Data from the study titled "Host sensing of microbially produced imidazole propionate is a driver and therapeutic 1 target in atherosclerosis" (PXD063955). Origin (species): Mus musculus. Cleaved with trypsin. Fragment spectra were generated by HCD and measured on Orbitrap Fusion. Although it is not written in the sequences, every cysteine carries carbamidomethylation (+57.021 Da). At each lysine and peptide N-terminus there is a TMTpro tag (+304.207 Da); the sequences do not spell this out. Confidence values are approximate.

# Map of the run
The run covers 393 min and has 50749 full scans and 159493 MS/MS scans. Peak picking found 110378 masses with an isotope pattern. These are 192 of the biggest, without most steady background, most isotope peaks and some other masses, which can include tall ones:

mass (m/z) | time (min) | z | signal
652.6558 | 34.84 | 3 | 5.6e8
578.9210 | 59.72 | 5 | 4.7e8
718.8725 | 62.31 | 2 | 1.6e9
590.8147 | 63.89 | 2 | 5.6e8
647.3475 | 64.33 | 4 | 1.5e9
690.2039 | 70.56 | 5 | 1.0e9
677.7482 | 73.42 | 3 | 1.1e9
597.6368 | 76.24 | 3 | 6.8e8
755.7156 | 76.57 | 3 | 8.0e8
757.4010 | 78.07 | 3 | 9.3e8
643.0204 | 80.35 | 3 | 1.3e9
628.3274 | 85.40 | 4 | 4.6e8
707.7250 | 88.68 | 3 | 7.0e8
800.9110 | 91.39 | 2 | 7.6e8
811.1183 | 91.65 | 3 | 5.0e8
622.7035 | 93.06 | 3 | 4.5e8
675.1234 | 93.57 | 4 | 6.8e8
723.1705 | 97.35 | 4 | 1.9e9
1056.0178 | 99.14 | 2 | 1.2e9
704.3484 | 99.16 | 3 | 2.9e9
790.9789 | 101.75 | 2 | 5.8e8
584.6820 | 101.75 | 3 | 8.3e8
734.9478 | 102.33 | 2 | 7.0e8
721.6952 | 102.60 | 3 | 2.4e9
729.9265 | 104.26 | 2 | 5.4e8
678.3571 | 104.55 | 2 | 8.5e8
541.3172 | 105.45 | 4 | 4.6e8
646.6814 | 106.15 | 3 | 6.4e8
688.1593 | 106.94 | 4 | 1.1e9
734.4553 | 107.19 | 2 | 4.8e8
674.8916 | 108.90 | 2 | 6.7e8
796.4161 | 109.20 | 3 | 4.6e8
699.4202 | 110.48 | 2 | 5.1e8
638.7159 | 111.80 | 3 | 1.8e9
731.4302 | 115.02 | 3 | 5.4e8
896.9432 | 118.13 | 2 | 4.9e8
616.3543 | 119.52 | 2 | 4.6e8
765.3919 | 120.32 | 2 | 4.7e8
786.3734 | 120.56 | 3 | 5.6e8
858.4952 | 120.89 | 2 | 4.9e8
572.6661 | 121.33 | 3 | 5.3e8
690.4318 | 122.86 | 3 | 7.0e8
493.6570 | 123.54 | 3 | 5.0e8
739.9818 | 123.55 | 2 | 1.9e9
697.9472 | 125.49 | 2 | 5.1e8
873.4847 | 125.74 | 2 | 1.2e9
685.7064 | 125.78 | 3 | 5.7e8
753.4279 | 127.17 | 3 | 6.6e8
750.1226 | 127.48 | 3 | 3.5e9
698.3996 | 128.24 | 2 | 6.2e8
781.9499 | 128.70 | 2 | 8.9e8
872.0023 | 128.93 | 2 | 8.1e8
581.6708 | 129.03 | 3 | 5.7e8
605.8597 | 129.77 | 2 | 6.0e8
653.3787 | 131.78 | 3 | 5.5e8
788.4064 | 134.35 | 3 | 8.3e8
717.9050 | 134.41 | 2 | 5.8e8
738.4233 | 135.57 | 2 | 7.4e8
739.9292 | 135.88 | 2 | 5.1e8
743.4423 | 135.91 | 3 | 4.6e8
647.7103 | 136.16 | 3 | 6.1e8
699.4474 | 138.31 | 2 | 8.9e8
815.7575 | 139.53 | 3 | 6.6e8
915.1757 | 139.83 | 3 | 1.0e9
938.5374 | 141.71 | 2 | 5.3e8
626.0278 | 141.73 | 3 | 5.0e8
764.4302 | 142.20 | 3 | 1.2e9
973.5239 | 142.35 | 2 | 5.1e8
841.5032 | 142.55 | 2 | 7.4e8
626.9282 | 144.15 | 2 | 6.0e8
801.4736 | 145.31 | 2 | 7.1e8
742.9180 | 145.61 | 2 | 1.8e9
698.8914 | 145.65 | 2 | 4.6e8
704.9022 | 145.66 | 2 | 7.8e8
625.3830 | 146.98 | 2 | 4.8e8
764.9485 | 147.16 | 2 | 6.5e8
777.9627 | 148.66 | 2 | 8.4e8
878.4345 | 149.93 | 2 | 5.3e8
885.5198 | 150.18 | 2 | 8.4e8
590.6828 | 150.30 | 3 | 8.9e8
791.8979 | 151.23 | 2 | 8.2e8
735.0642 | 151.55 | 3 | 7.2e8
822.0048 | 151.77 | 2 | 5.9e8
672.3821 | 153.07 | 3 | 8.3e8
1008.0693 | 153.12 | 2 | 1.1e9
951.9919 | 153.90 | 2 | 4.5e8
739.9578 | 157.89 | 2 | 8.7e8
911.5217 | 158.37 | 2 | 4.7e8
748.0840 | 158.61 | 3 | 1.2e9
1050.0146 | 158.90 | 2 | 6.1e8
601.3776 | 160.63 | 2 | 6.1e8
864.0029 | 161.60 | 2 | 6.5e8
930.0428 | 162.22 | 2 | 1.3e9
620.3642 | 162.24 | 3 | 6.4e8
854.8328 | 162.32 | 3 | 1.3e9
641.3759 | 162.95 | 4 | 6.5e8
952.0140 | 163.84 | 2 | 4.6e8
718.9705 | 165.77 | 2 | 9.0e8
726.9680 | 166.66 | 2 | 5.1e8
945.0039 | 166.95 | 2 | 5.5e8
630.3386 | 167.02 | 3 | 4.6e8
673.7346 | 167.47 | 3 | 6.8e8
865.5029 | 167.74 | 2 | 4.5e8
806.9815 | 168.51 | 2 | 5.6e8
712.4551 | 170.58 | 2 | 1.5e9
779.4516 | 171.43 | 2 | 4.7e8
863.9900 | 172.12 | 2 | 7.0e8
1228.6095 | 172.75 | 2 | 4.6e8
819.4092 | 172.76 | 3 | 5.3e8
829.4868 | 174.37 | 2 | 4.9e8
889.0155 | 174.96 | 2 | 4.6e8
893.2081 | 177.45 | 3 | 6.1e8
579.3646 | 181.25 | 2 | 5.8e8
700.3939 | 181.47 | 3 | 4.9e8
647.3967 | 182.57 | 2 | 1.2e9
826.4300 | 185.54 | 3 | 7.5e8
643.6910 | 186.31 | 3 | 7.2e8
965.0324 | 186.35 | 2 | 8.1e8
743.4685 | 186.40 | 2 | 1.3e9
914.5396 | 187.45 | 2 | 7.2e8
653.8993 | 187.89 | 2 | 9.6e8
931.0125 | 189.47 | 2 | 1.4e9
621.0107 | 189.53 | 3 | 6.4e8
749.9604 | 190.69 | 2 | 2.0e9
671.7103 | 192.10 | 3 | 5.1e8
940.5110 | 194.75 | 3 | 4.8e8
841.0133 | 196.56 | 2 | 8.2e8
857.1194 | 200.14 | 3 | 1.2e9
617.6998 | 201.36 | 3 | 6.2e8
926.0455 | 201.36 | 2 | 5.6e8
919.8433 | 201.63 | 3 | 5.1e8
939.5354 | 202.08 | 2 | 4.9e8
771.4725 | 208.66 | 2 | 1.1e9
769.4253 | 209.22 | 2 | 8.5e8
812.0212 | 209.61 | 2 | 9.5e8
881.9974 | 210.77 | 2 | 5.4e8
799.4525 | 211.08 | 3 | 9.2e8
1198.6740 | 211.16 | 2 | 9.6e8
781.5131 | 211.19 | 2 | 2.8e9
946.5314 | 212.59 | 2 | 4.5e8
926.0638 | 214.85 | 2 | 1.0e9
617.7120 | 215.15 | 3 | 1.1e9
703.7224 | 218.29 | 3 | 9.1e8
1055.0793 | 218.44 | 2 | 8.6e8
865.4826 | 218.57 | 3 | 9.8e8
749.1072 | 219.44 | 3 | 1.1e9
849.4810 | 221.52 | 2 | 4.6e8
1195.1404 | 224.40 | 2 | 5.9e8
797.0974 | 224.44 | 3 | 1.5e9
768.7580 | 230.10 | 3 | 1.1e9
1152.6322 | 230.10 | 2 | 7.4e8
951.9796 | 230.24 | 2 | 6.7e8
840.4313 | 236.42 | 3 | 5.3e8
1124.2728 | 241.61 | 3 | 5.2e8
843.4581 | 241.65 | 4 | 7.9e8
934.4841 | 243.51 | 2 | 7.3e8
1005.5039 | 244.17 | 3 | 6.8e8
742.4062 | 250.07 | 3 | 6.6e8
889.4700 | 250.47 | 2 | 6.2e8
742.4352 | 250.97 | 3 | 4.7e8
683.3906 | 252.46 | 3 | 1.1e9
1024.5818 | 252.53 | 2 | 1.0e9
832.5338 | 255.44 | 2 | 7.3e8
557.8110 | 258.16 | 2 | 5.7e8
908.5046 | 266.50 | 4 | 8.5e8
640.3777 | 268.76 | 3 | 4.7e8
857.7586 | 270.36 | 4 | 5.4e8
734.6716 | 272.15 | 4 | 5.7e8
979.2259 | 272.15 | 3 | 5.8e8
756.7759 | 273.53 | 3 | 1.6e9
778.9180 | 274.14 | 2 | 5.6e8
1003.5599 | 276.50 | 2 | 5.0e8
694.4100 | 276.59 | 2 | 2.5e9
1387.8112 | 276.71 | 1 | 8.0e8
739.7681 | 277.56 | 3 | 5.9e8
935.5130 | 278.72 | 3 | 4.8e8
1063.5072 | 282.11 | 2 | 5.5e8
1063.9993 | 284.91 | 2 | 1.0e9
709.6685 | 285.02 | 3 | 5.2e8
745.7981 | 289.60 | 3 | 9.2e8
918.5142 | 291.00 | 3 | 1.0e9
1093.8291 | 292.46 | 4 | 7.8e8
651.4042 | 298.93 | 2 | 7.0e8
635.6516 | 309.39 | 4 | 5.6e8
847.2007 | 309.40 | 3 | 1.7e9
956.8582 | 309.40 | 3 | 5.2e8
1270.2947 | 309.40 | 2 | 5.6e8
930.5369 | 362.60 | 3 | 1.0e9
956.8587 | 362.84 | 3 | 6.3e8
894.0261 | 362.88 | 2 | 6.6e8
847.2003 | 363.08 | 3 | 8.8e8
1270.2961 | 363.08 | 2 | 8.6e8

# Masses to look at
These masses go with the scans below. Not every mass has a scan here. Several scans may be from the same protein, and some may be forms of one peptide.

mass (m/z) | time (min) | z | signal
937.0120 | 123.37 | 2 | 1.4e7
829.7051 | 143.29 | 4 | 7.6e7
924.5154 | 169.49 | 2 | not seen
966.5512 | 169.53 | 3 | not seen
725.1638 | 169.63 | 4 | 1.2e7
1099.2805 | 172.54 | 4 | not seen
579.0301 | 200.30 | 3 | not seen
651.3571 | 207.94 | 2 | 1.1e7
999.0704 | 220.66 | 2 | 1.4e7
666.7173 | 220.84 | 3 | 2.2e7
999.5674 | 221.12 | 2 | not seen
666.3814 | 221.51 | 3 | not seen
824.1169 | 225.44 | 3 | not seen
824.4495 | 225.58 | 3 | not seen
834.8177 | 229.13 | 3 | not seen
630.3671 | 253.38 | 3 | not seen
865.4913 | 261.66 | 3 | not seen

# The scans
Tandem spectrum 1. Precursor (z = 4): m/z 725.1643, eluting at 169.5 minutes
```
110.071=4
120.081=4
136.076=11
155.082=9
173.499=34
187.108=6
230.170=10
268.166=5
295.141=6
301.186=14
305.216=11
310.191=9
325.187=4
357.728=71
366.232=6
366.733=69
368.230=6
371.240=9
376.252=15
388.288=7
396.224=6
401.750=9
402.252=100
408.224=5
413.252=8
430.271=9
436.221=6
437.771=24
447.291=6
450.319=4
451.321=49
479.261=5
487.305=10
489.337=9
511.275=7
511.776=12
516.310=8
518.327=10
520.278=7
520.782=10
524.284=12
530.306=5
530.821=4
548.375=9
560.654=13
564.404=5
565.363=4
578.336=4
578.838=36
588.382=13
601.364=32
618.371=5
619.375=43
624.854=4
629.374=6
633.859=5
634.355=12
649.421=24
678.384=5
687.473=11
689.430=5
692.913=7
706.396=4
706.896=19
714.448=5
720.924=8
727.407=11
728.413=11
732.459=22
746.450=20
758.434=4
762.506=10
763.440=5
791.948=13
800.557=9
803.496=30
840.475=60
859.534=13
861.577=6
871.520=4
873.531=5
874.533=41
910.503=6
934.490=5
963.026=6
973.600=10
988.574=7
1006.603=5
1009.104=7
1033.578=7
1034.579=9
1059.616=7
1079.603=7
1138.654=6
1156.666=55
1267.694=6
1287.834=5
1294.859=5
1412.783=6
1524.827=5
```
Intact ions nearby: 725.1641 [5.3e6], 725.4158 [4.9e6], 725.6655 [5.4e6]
Annotation: y1 +K at 451.321, y2 +H at 588.382, y3 +T at 689.430, y4 +G at 746.450, y5 +L at 859.534, y5 2+ at 430.271, y6 +E at 988.574, y7 +A at 1059.616, y7 2+ at 530.306, y8 +P at 1156.666, y8 2+ at 578.838, y10 2+ +AQ at 678.384, y11 +G at 1412.783, y11 2+ at 706.896, y12 2+ +L at 763.440, y13 2+ +G at 791.948, y14 2+ +P at 840.475, y14 3+ at 560.654, y17 2+ +SGT at 963.026, b1 +A at 376.252, b2 +A at 447.291, b3 +A at 518.327, b4 +T at 619.375, b5 +L at 732.459, b6 +A at 803.496, b7 +A at 874.533, b8 +V at 973.600, y8-H2O at 1138.654, y9-NH3 at 1267.694, y9-H2O 2+ at 633.859, y9-NH3 2+ at 634.355, y16-H2O 2+ at 910.503, b4-H2O at 601.364, b5-H2O at 714.448, internal PG at 155.082, internal VS at 187.108, internal PGL at 268.166, internal PGLG at 325.187, internal PGLGA at 396.224, internal PGLGAQ at 524.284, immonium H at 110.071, cleaved tag at 305.216
Top candidate: AAATLAAVSGTPGLGAQPAELGTHK
Assignment confidence: very high
Lower-ranked matches: none

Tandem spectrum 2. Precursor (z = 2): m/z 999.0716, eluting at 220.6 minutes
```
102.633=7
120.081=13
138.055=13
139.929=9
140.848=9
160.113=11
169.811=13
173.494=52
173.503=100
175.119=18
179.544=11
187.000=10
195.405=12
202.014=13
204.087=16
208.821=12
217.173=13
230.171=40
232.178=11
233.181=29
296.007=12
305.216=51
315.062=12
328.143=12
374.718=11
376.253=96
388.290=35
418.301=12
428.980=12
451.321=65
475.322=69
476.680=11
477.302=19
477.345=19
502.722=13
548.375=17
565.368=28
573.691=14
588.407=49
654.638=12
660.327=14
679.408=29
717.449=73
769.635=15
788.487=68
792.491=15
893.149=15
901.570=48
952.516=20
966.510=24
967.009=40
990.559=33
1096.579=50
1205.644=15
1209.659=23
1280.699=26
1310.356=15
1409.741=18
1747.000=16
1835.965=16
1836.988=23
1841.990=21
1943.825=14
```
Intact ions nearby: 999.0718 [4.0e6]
Annotation: y1 +K at 451.321, y2 +N at 565.368, y3 +N at 679.408, y4 +L at 792.491, y5 +C at 952.516, y7 +GS at 1096.579, y8 +L at 1209.659, y9 +A at 1280.699, y10 +E at 1409.741, b1 +A at 376.253, b2 +V at 475.322, b3 +L at 588.407, b4 +E at 717.449, b5 +A at 788.487, b6 +L at 901.570, precursor-NH3 2+ at 990.559, cleaved tag at 305.216
Top candidate: AVLEALGSCLNNK
Assignment confidence: very high
Lower-ranked matches: none

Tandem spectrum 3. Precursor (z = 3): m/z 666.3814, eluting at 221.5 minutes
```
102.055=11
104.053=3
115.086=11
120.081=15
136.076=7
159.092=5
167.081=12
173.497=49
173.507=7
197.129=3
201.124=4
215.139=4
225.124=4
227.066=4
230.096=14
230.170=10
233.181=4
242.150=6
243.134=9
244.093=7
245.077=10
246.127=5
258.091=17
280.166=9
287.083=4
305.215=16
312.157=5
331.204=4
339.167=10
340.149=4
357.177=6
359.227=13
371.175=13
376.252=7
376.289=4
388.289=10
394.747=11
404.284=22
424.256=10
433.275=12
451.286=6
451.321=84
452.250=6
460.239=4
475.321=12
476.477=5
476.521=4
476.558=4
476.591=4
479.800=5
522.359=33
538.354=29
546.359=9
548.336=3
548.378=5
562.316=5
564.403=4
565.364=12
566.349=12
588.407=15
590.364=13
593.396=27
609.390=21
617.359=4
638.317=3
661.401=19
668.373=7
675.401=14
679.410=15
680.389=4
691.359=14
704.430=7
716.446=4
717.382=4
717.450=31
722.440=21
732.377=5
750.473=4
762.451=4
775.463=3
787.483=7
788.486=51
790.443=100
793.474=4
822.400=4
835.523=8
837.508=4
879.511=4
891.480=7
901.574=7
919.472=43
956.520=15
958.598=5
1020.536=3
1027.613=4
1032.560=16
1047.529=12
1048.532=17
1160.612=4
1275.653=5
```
Same neutral mass as scan 2, in a different charge state. The peaks in common include that scan's b2, b3, b4, b5, b6, y1, y2 and y3.
Annotation: y1 +K at 451.321, y2 +N at 565.364, y3 +N at 679.410, b1 +A at 376.252, b2 +V at 475.321, b3 +L at 588.407, b4 +E at 717.450, b5 +A at 788.486, b6 +L at 901.574, b7 +G at 958.598, y2-NH3 at 548.336, y3-H2O at 661.401, y4-NH3 at 775.463, b8-H2O at 1027.613, internal ALG at 242.150, immonium E at 102.055, cleaved tag at 305.215
Top candidate: AVLEALGSCLNNK
Assignment confidence: very high
Lower-ranked matches: none

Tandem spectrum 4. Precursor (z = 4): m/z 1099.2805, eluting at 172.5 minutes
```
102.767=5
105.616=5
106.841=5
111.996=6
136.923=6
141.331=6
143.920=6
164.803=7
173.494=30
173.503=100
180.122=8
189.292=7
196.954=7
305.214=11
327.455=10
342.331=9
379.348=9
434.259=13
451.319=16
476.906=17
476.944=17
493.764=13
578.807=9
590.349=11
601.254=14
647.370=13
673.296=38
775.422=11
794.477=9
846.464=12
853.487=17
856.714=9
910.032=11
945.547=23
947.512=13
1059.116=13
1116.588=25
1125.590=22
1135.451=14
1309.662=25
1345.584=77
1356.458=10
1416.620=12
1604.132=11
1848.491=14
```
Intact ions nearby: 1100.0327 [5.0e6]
Annotation: y4 at 601.254, y8 at 1135.451, y10 +PL at 1345.584, y10 2+ at 673.296, y11 +A at 1416.620, b1 +E at 434.259, b3 +VG at 590.349, b4 +G at 647.370, b5 +Q at 775.422, b6 +A at 846.464, b7 +T at 947.512, b21 2+ at 1125.590, b21-H2O 2+ at 1116.588, b25-H2O 2+ at 1309.662, cleaved tag at 305.214
Top candidate: EVGGQATGSTGGLEPVHPASLPDSSLAASAPLCCTLCHER
Assignment confidence: high
Lower-ranked matches: none

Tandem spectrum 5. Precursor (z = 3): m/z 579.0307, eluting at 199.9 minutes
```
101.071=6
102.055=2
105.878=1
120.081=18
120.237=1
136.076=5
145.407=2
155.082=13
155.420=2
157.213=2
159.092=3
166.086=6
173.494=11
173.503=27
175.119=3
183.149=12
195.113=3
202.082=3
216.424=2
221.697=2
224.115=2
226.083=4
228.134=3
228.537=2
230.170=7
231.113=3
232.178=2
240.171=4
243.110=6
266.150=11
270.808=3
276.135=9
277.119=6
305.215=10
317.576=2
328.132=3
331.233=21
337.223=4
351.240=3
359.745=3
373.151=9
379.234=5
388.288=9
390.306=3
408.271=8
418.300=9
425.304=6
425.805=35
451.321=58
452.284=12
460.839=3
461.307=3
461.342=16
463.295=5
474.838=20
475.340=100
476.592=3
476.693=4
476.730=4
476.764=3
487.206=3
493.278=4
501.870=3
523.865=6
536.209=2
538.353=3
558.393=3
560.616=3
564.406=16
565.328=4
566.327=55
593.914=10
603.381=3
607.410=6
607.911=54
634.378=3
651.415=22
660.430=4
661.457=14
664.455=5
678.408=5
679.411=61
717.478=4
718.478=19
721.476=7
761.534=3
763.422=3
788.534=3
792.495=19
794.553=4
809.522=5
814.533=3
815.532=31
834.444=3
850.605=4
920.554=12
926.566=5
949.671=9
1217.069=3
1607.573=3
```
Annotation: y1 +K at 451.321, y2 +I at 564.406, y3 +P at 661.457, y3 2+ at 331.233, y4 +G at 718.478, y4 2+ at 359.745, y5 +P at 815.532, y5 2+ at 408.271, b1 +F at 452.284, b2 +N at 566.327, b3 +I at 679.411, b4 +I at 792.495, b5 +Q at 920.554, y6-NH3 at 926.566, a3 at 651.415, immonium Q at 101.071, immonium F at 120.081, cleaved tag at 305.215
Top candidate: FNIIQPGPIK
Assignment confidence: very high
Lower-ranked matches: none

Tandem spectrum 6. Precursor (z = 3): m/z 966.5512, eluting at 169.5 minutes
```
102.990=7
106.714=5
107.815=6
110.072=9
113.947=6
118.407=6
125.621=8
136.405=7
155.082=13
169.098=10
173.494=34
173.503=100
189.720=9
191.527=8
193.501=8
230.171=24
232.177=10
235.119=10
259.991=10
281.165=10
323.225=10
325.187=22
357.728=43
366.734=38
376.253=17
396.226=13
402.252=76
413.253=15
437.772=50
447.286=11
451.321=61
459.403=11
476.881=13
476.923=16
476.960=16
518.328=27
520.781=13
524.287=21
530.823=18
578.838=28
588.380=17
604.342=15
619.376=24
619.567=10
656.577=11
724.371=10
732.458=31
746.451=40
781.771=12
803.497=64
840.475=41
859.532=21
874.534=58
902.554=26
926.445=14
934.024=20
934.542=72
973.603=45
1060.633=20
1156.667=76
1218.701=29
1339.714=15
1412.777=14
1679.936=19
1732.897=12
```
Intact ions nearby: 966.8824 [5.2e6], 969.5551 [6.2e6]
Same neutral mass as scan 1, at another charge and at about the same time. Recurring here: scan 1's y1, y2, y4, y5, y8, y8 2+, y11 and y14 2+.
Annotation: y1 +K at 451.321, y2 +H at 588.380, y4 +GT at 746.451, y5 +L at 859.532, y8 +PAE at 1156.667, y8 2+ at 578.838, y11 +GAQ at 1412.777, y14 +PGL at 1679.936, y14 2+ at 840.475, b1 +A at 376.253, b2 +A at 447.286, b3 +A at 518.328, b4 +T at 619.376, b5 +L at 732.458, b6 +A at 803.497, b7 +A at 874.534, b8 +V at 973.603, b9 +S at 1060.633, b11 +GT at 1218.701, internal PG at 155.082, internal PA at 169.098, internal PGLG at 325.187, internal PGLGA at 396.226, internal PGLGAQ at 524.287, immonium H at 110.072
Top candidate: AAATLAAVSGTPGLGAQPAELGTHK
Assignment confidence: very high
Lower-ranked matches: none

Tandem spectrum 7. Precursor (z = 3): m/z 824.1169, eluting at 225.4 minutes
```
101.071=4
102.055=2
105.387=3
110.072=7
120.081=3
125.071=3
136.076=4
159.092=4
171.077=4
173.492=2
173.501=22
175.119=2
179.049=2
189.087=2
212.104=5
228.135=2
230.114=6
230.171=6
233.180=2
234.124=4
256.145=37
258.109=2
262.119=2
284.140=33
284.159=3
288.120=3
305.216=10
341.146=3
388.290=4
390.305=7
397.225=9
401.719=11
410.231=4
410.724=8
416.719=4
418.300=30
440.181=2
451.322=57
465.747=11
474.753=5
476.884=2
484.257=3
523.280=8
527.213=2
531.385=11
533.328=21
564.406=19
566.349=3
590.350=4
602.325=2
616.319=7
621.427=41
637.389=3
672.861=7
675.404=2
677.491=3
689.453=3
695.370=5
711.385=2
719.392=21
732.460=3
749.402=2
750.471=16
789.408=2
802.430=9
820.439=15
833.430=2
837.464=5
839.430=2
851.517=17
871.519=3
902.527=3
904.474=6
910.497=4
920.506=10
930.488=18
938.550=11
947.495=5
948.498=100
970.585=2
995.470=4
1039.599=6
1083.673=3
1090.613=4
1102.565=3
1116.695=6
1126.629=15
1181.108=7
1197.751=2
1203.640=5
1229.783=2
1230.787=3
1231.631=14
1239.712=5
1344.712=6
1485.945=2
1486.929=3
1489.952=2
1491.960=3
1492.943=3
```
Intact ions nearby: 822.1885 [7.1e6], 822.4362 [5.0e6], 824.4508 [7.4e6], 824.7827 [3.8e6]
Annotation: y1 +K at 451.322, y2 +L at 564.406, y3 +G at 621.427, y4 +E at 750.471, y5 +T at 851.517, y6 +S at 938.550, y7 +T at 1039.599, y8 +S at 1126.629, y9 +L at 1239.712, b1 +I at 418.300, b2 +N[Deamidated] at 533.328, b3 +G at 590.350, b4 +E at 719.392, b5 +T at 820.439, b6 +Q at 948.498, b8 +PW at 1231.631, b9 +L at 1344.712, y4-H2O at 732.460, b5-H2O at 802.430, b6-H2O at 930.488, a1 at 390.305, a6 at 920.506, a8 at 1203.640, internal ST-H2O at 171.077, internal ST at 189.087, internal TQ-H2O at 212.104, internal TQ at 230.114, internal PW-CO at 256.145, internal PW at 284.140, internal GET at 288.120, internal PWL at 397.225, internal PWLS at 484.257, immonium Q at 101.071, immonium E at 102.055, immonium W at 159.092, cleaved tag at 305.216
Top candidate: IN[Deamidated]GETQPWLSTSTEGLK
Assignment confidence: very high
Lower-ranked matches: none

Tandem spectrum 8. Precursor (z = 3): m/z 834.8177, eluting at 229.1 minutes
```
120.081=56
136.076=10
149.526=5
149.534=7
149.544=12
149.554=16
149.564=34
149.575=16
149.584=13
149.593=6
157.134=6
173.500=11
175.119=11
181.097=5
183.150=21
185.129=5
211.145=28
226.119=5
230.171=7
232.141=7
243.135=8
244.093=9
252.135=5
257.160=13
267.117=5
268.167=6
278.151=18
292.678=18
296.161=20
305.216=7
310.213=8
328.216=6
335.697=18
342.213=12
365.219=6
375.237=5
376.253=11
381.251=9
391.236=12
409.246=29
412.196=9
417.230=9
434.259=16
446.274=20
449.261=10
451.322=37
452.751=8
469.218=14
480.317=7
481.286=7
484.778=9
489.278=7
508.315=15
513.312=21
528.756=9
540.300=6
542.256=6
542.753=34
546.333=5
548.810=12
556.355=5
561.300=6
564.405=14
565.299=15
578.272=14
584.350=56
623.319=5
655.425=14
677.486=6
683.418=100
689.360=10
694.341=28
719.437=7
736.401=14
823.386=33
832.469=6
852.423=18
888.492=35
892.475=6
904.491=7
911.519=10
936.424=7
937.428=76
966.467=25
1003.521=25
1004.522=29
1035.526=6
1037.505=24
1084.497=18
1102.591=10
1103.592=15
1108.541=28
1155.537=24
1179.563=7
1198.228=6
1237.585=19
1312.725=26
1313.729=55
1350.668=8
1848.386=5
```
Annotation: y1 +R at 175.119, y2 +G at 232.141, y5 +GLS at 489.278, y10 at 888.492, y11 +N[Deamidated] at 1003.521, y12 +V at 1102.591, y14 +PL at 1312.725, b1 +A at 376.253, b2 +H at 513.312, b2 2+ at 257.160, b3 +A at 584.350, b3 2+ at 292.678, b4 +V at 683.418, b4 2+ at 342.213, b8 2+ at 546.333, a3 at 556.355, a4 at 655.425, internal AVP at 268.167, internal PPT-H2O at 278.151, internal PPT at 296.161, internal LVP at 310.213, internal AVPP at 365.219, internal PPTL at 409.246, internal PPTLV at 508.315, cleaved tag at 305.216, y11 isotope at 1004.522
Top candidate: AHAVPPTLVPLVN[Deamidated]GSAALGLSGR
Assignment confidence: very high
Lower-ranked matches: none

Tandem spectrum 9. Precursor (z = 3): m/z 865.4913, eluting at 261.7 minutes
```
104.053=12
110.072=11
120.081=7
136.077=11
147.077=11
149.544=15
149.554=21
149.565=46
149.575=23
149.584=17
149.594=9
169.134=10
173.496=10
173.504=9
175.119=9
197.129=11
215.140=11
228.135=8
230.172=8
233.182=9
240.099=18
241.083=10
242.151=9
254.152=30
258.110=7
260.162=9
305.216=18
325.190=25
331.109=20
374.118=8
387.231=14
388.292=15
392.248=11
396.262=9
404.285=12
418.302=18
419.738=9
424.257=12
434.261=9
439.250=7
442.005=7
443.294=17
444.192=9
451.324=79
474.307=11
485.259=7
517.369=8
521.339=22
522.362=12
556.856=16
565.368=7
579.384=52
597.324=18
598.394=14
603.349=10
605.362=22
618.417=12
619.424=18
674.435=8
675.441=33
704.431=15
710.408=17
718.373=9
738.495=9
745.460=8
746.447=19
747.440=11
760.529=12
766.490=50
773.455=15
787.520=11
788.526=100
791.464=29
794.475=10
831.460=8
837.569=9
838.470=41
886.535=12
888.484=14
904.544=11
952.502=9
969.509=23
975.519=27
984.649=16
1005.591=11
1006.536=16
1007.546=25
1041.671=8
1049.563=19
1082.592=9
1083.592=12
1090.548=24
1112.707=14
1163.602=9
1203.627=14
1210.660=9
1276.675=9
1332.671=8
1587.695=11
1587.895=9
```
Annotation: nothing assigned
Top candidate: unidentified

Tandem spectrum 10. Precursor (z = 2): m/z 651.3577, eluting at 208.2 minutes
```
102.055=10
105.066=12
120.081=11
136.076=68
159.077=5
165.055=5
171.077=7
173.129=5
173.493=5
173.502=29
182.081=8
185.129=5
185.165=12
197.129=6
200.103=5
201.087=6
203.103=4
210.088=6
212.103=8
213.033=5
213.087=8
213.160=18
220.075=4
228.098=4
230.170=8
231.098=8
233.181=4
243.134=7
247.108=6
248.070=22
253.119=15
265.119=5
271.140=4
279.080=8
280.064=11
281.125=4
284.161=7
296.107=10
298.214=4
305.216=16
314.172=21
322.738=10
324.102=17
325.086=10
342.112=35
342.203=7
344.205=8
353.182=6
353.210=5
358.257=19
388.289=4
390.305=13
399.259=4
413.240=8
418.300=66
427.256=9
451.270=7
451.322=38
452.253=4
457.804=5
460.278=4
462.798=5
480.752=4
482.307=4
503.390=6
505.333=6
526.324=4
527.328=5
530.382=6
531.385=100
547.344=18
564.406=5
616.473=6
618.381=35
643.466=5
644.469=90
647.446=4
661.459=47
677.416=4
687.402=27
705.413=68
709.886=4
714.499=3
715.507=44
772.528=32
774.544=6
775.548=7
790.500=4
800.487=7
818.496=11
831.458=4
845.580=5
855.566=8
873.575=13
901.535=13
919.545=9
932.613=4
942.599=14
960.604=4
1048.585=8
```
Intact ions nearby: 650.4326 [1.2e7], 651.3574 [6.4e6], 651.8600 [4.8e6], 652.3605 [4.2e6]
Annotation: y1 +Y at 182.081, y2 +C at 342.112, b1 +L at 418.300, b2 +I at 531.385, b3 +I at 644.469, b4 +A at 715.507, b5 +G at 772.528, b6 +T at 873.575, b7 +S at 960.604, y2-H2O at 324.102, b6-H2O at 855.566, b7-H2O at 942.599, a1 at 390.305, a2 at 503.390, a3 at 616.473, a6 at 845.580, a7 at 932.613, internal IIA at 298.214, immonium Y at 136.076, cleaved tag at 305.216
Top candidate: LIIAGTSCY
Assignment confidence: very high
Lower-ranked matches: none

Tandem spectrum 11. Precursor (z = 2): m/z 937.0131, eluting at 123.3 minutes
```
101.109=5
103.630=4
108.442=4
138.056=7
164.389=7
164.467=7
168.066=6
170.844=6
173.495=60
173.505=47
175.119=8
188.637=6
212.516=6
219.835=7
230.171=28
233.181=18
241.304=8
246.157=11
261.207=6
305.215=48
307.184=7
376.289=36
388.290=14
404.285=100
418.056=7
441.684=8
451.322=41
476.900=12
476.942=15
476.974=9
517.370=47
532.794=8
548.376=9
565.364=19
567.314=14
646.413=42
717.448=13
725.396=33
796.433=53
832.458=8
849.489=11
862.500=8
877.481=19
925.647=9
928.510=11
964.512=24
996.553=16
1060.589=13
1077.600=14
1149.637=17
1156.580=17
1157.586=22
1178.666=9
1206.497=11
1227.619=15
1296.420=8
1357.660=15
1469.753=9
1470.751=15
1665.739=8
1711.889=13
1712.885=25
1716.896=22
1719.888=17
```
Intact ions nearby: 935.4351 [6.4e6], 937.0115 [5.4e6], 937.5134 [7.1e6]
Annotation: y1 +K at 451.322, y2 +N at 565.364, y3 +C at 725.396, y4 +A at 796.433, y6 +SI at 996.553, y7 +C at 1156.580, y8 +A at 1227.619, y10 +LE at 1469.753, b1 +V at 404.285, b2 +L at 517.370, b3 +E at 646.413, b4 +A at 717.448, b5 +C at 877.481, b6 +S at 964.512, b7 +I at 1077.600, a1 at 376.289, a5 at 849.489, precursor-NH3 2+ at 928.510, cleaved tag at 305.215, y7 isotope at 1157.586, y10 isotope at 1470.751
Top candidate: VLEACSIACNK
Assignment confidence: very high
Lower-ranked matches: none

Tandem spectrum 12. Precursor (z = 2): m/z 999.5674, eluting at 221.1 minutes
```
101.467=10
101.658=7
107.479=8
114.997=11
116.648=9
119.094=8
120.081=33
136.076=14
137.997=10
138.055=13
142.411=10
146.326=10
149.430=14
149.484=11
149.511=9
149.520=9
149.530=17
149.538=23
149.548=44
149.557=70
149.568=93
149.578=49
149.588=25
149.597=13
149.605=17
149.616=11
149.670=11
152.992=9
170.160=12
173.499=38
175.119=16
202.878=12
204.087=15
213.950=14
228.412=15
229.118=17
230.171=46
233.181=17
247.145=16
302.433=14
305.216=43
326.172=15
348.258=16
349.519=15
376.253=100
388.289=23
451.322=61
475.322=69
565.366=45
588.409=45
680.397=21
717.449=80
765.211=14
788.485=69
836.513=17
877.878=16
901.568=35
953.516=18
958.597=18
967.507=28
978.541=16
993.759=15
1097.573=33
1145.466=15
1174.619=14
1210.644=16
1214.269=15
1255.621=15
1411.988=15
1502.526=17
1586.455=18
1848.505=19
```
Compared with scan 2, this peptide measures about 0.99 Da heavier. The peaks in common include that scan's b1, b2, b3, b4, b5, b6, y1 and y2. Moved by the same mass: scan 2's y3 to 680.397, y5 to 953.516, y7 to 1097.573, y8 to 1210.644.
Annotation: y1 +K at 451.322, y2 +N at 565.366, y3 +N[Deamidated] at 680.397, y5 +CL at 953.516, y7 +GS at 1097.573, y8 +L at 1210.644, b1 +A at 376.253, b2 +V at 475.322, b3 +L at 588.409, b4 +E at 717.449, b5 +A at 788.485, b6 +L at 901.568, b7 +G at 958.597, a1 at 348.258, cleaved tag at 305.216
Top candidate: AVLEALGSCLN[Deamidated]NK
Assignment confidence: very high
Lower-ranked matches: none

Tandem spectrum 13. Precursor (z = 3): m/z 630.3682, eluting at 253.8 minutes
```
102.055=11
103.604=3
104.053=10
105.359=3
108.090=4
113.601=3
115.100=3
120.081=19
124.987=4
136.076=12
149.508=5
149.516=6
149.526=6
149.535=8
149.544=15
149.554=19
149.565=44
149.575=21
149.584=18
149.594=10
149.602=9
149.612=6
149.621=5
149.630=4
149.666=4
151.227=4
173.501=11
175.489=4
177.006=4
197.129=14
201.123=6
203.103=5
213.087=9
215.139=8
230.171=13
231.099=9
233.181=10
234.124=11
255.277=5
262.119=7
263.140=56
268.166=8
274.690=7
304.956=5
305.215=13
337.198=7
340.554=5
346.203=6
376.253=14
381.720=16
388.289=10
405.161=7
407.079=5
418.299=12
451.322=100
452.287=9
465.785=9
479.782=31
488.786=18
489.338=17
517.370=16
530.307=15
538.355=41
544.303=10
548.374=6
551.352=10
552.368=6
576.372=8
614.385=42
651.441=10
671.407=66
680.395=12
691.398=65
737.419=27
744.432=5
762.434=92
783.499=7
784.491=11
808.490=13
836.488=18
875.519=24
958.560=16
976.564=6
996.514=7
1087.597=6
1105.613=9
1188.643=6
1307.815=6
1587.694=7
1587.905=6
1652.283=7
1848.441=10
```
Annotation: y1 +K at 451.322, y2 +Y at 614.385, y3 +G at 671.407, y4 +L at 784.491, b1 +A at 376.253, b2 +L at 489.338, b3 +S at 576.372, b4 +D at 691.398, b5 +A at 762.434, b6 +L at 875.519, b7 +T at 976.564, b8 +E at 1105.613, b7-H2O at 958.560, b8-H2O at 1087.597, a3 at 548.374, immonium E at 102.055, immonium Y at 136.076, cleaved tag at 305.215
Top candidate: ALSDALTELGYK
Assignment confidence: very high
Lower-ranked matches: none

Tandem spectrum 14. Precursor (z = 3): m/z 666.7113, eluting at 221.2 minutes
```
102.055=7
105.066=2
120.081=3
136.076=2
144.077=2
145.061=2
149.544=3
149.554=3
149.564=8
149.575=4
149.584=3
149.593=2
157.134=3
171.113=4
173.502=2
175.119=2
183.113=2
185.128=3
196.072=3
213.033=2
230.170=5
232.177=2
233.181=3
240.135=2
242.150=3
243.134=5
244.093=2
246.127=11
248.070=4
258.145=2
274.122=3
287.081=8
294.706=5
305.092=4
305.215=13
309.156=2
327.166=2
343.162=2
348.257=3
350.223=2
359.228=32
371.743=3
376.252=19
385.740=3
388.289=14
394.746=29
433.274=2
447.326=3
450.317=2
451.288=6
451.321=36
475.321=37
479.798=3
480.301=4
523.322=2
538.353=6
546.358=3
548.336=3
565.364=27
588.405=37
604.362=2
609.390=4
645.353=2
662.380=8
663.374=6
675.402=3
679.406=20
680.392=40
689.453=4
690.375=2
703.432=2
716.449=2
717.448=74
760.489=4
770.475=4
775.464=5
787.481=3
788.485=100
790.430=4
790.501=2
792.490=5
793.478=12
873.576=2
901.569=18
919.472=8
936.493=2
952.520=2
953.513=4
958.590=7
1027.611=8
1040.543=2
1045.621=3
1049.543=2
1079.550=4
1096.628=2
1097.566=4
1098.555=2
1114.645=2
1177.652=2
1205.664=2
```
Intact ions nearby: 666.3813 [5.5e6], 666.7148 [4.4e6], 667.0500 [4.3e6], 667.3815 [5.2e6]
The same neutral mass as scan 12, at another charge and at about the same time. Shared peaks include scan 12's b5, b6, b7, y1, y2, y3, y5 and y7.
Annotation: y1 +K at 451.321, y2 +N at 565.364, y3 +N[Deamidated] at 680.392, y4 +L at 793.478, y5 +C at 953.513, y6 +S at 1040.543, y7 +G at 1097.566, b1 +A at 376.252, b2 +V at 475.321, b3 +L at 588.405, b4 +E at 717.448, b5 +A at 788.485, b6 +L at 901.569, b7 +G at 958.590, b8 +S at 1045.621, b9 +C at 1205.664, y2-NH3 at 548.336, y3-H2O at 662.380, y4-H2O at 775.464, y7-H2O at 1079.550, b5-H2O at 770.475, b8-H2O at 1027.611, a1 at 348.257, a2 at 447.326, a4 at 689.453, a5 at 760.489, a6 at 873.576, a9 at 1177.652, internal GS at 145.061, internal AL-CO at 157.134, internal LG at 171.113, internal AL at 185.128, internal LGS-H2O at 240.135, internal ALG at 242.150, internal LE at 243.134, internal CL-CO at 246.127, internal SC at 248.070, internal LGS at 258.145, internal CL at 274.122, internal GSC-H2O at 287.081, internal GSC at 305.092, internal LN[Deamidated]N at 343.162, immonium E at 102.055, cleaved tag at 305.215
Top candidate: AVLEALGSCLN[Deamidated]NK
Assignment confidence: high
Lower-ranked matches: none

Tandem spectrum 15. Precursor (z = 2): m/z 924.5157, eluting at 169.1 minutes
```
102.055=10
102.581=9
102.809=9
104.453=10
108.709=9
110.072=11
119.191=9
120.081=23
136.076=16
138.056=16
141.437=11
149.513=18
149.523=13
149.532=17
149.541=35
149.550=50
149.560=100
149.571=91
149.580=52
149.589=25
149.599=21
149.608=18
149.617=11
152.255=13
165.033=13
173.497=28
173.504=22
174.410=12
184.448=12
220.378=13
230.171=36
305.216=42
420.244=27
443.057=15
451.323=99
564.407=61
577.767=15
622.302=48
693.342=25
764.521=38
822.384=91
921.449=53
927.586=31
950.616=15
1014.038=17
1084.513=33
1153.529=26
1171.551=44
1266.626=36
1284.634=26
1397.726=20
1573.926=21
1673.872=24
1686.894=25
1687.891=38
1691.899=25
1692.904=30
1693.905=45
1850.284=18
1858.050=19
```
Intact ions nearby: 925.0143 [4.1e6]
Annotation: y1 +K at 451.323, y2 +I at 564.407, y4 +SI at 764.521, y5 +Y at 927.586, b1 +D at 420.244, b3 +SD at 622.302, b4 +A at 693.342, b5 +E at 822.384, b6 +V at 921.449, b7 +Y at 1084.513, b8 +S at 1171.551, b9 +I at 1284.634, b10 +I at 1397.726, b8-H2O at 1153.529, b9-H2O at 1266.626, immonium E at 102.055, immonium Y at 136.076, cleaved tag at 305.216
Top candidate: DSDAEVYSIIK
Assignment confidence: very high
Lower-ranked matches: none

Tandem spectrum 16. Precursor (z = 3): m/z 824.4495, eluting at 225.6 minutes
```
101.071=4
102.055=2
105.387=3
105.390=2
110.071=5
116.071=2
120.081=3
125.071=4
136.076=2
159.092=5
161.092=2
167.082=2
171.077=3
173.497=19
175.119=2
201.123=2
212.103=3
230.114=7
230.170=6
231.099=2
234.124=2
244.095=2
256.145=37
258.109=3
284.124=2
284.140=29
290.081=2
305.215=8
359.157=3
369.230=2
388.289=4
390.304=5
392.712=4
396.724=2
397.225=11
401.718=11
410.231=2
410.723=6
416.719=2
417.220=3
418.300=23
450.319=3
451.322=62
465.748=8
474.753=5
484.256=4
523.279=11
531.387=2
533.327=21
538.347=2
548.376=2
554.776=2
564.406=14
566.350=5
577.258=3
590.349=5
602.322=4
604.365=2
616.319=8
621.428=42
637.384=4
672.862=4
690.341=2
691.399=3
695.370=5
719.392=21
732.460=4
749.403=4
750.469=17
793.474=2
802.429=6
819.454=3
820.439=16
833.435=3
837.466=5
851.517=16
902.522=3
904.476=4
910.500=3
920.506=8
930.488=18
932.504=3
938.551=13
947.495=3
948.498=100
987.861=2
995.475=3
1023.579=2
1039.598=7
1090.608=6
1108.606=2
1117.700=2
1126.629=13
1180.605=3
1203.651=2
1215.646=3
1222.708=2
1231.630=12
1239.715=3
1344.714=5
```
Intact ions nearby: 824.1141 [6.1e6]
Annotation: y1 +K at 451.322, y2 +L at 564.406, y3 +G at 621.428, y4 +E at 750.469, y5 +T at 851.517, y6 +S at 938.551, y7 +T at 1039.598, y8 +S at 1126.629, y9 +L at 1239.715, b1 +I at 418.300, b2 +N[Deamidated] at 533.327, b3 +G at 590.349, b4 +E at 719.392, b5 +T at 820.439, b6 +Q at 948.498, b8 +PW at 1231.630, b9 +L at 1344.714, y4-H2O at 732.460, b5-H2O at 802.429, b6-H2O at 930.488, a1 at 390.304, a4 at 691.399, a6 at 920.506, internal LS at 201.123, internal TQ-H2O at 212.103, internal TQ at 230.114, internal ET at 231.099, internal PW-CO at 256.145, internal PW at 284.140, internal ETQ at 359.157, internal PWL at 397.225, internal PWLS at 484.256, immonium Q at 101.071, immonium E at 102.055, immonium W at 159.092, cleaved tag at 305.215
Top candidate: IN[Deamidated]GETQPWLSTSTEGLK picked at isotope +1
Assignment confidence: high
Lower-ranked matches: none

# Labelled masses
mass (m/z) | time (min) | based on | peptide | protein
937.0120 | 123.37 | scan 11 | VLEACSIACNK | Shmt1
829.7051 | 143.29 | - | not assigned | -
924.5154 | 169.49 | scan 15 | DSDAEVYSIIK | Shmt1
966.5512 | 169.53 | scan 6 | AAATLAAVSGTPGLGAQPAELGTHK | Irf2bp2
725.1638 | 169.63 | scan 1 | AAATLAAVSGTPGLGAQPAELGTHK | Irf2bp2
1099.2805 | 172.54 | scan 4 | EVGGQATGSTGGLEPVHPASLPDSSLAASAPLCCTLCHER | Irf2bp2
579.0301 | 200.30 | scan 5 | FNIIQPGPIK | Decr1
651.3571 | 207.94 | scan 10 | LIIAGTSCY | Shmt1
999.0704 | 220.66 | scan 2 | AVLEALGSCLNNK | Shmt1
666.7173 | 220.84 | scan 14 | AVLEALGSCLN[Deamidated]NK | Shmt1
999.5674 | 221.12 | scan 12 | AVLEALGSCLN[Deamidated]NK | Shmt1
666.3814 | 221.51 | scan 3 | AVLEALGSCLNNK | Shmt1
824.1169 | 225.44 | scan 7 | IN[Deamidated]GETQPWLSTSTEGLK | Irf2bp2
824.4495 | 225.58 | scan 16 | IN[Deamidated]GETQPWLSTSTEGLK picked at isotope +1 | Irf2bp2
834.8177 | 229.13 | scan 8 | AHAVPPTLVPLVN[Deamidated]GSAALGLSGR | Irf2bp2
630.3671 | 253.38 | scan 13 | ALSDALTELGYK | Shmt1
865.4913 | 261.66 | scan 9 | not assigned | -

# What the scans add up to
- Scans 1, 4, 6, 7, 8 and 16: 4 peptides of Interferon regulatory factor 2-binding protein 2 (Irf2bp2, E9Q1P8). These scans cover residues 175-222, 355-371 and 456-495 of its 570 residues.
- Scans 2, 3, 10, 11, 12, 13, 14 and 15: 5 peptides of Serine hydroxymethyltransferase, cytosolic (Shmt1, P50431). These scans cover residues 22-32, 54-66, 191-199, 331-342 and 370-380 of its 478 residues.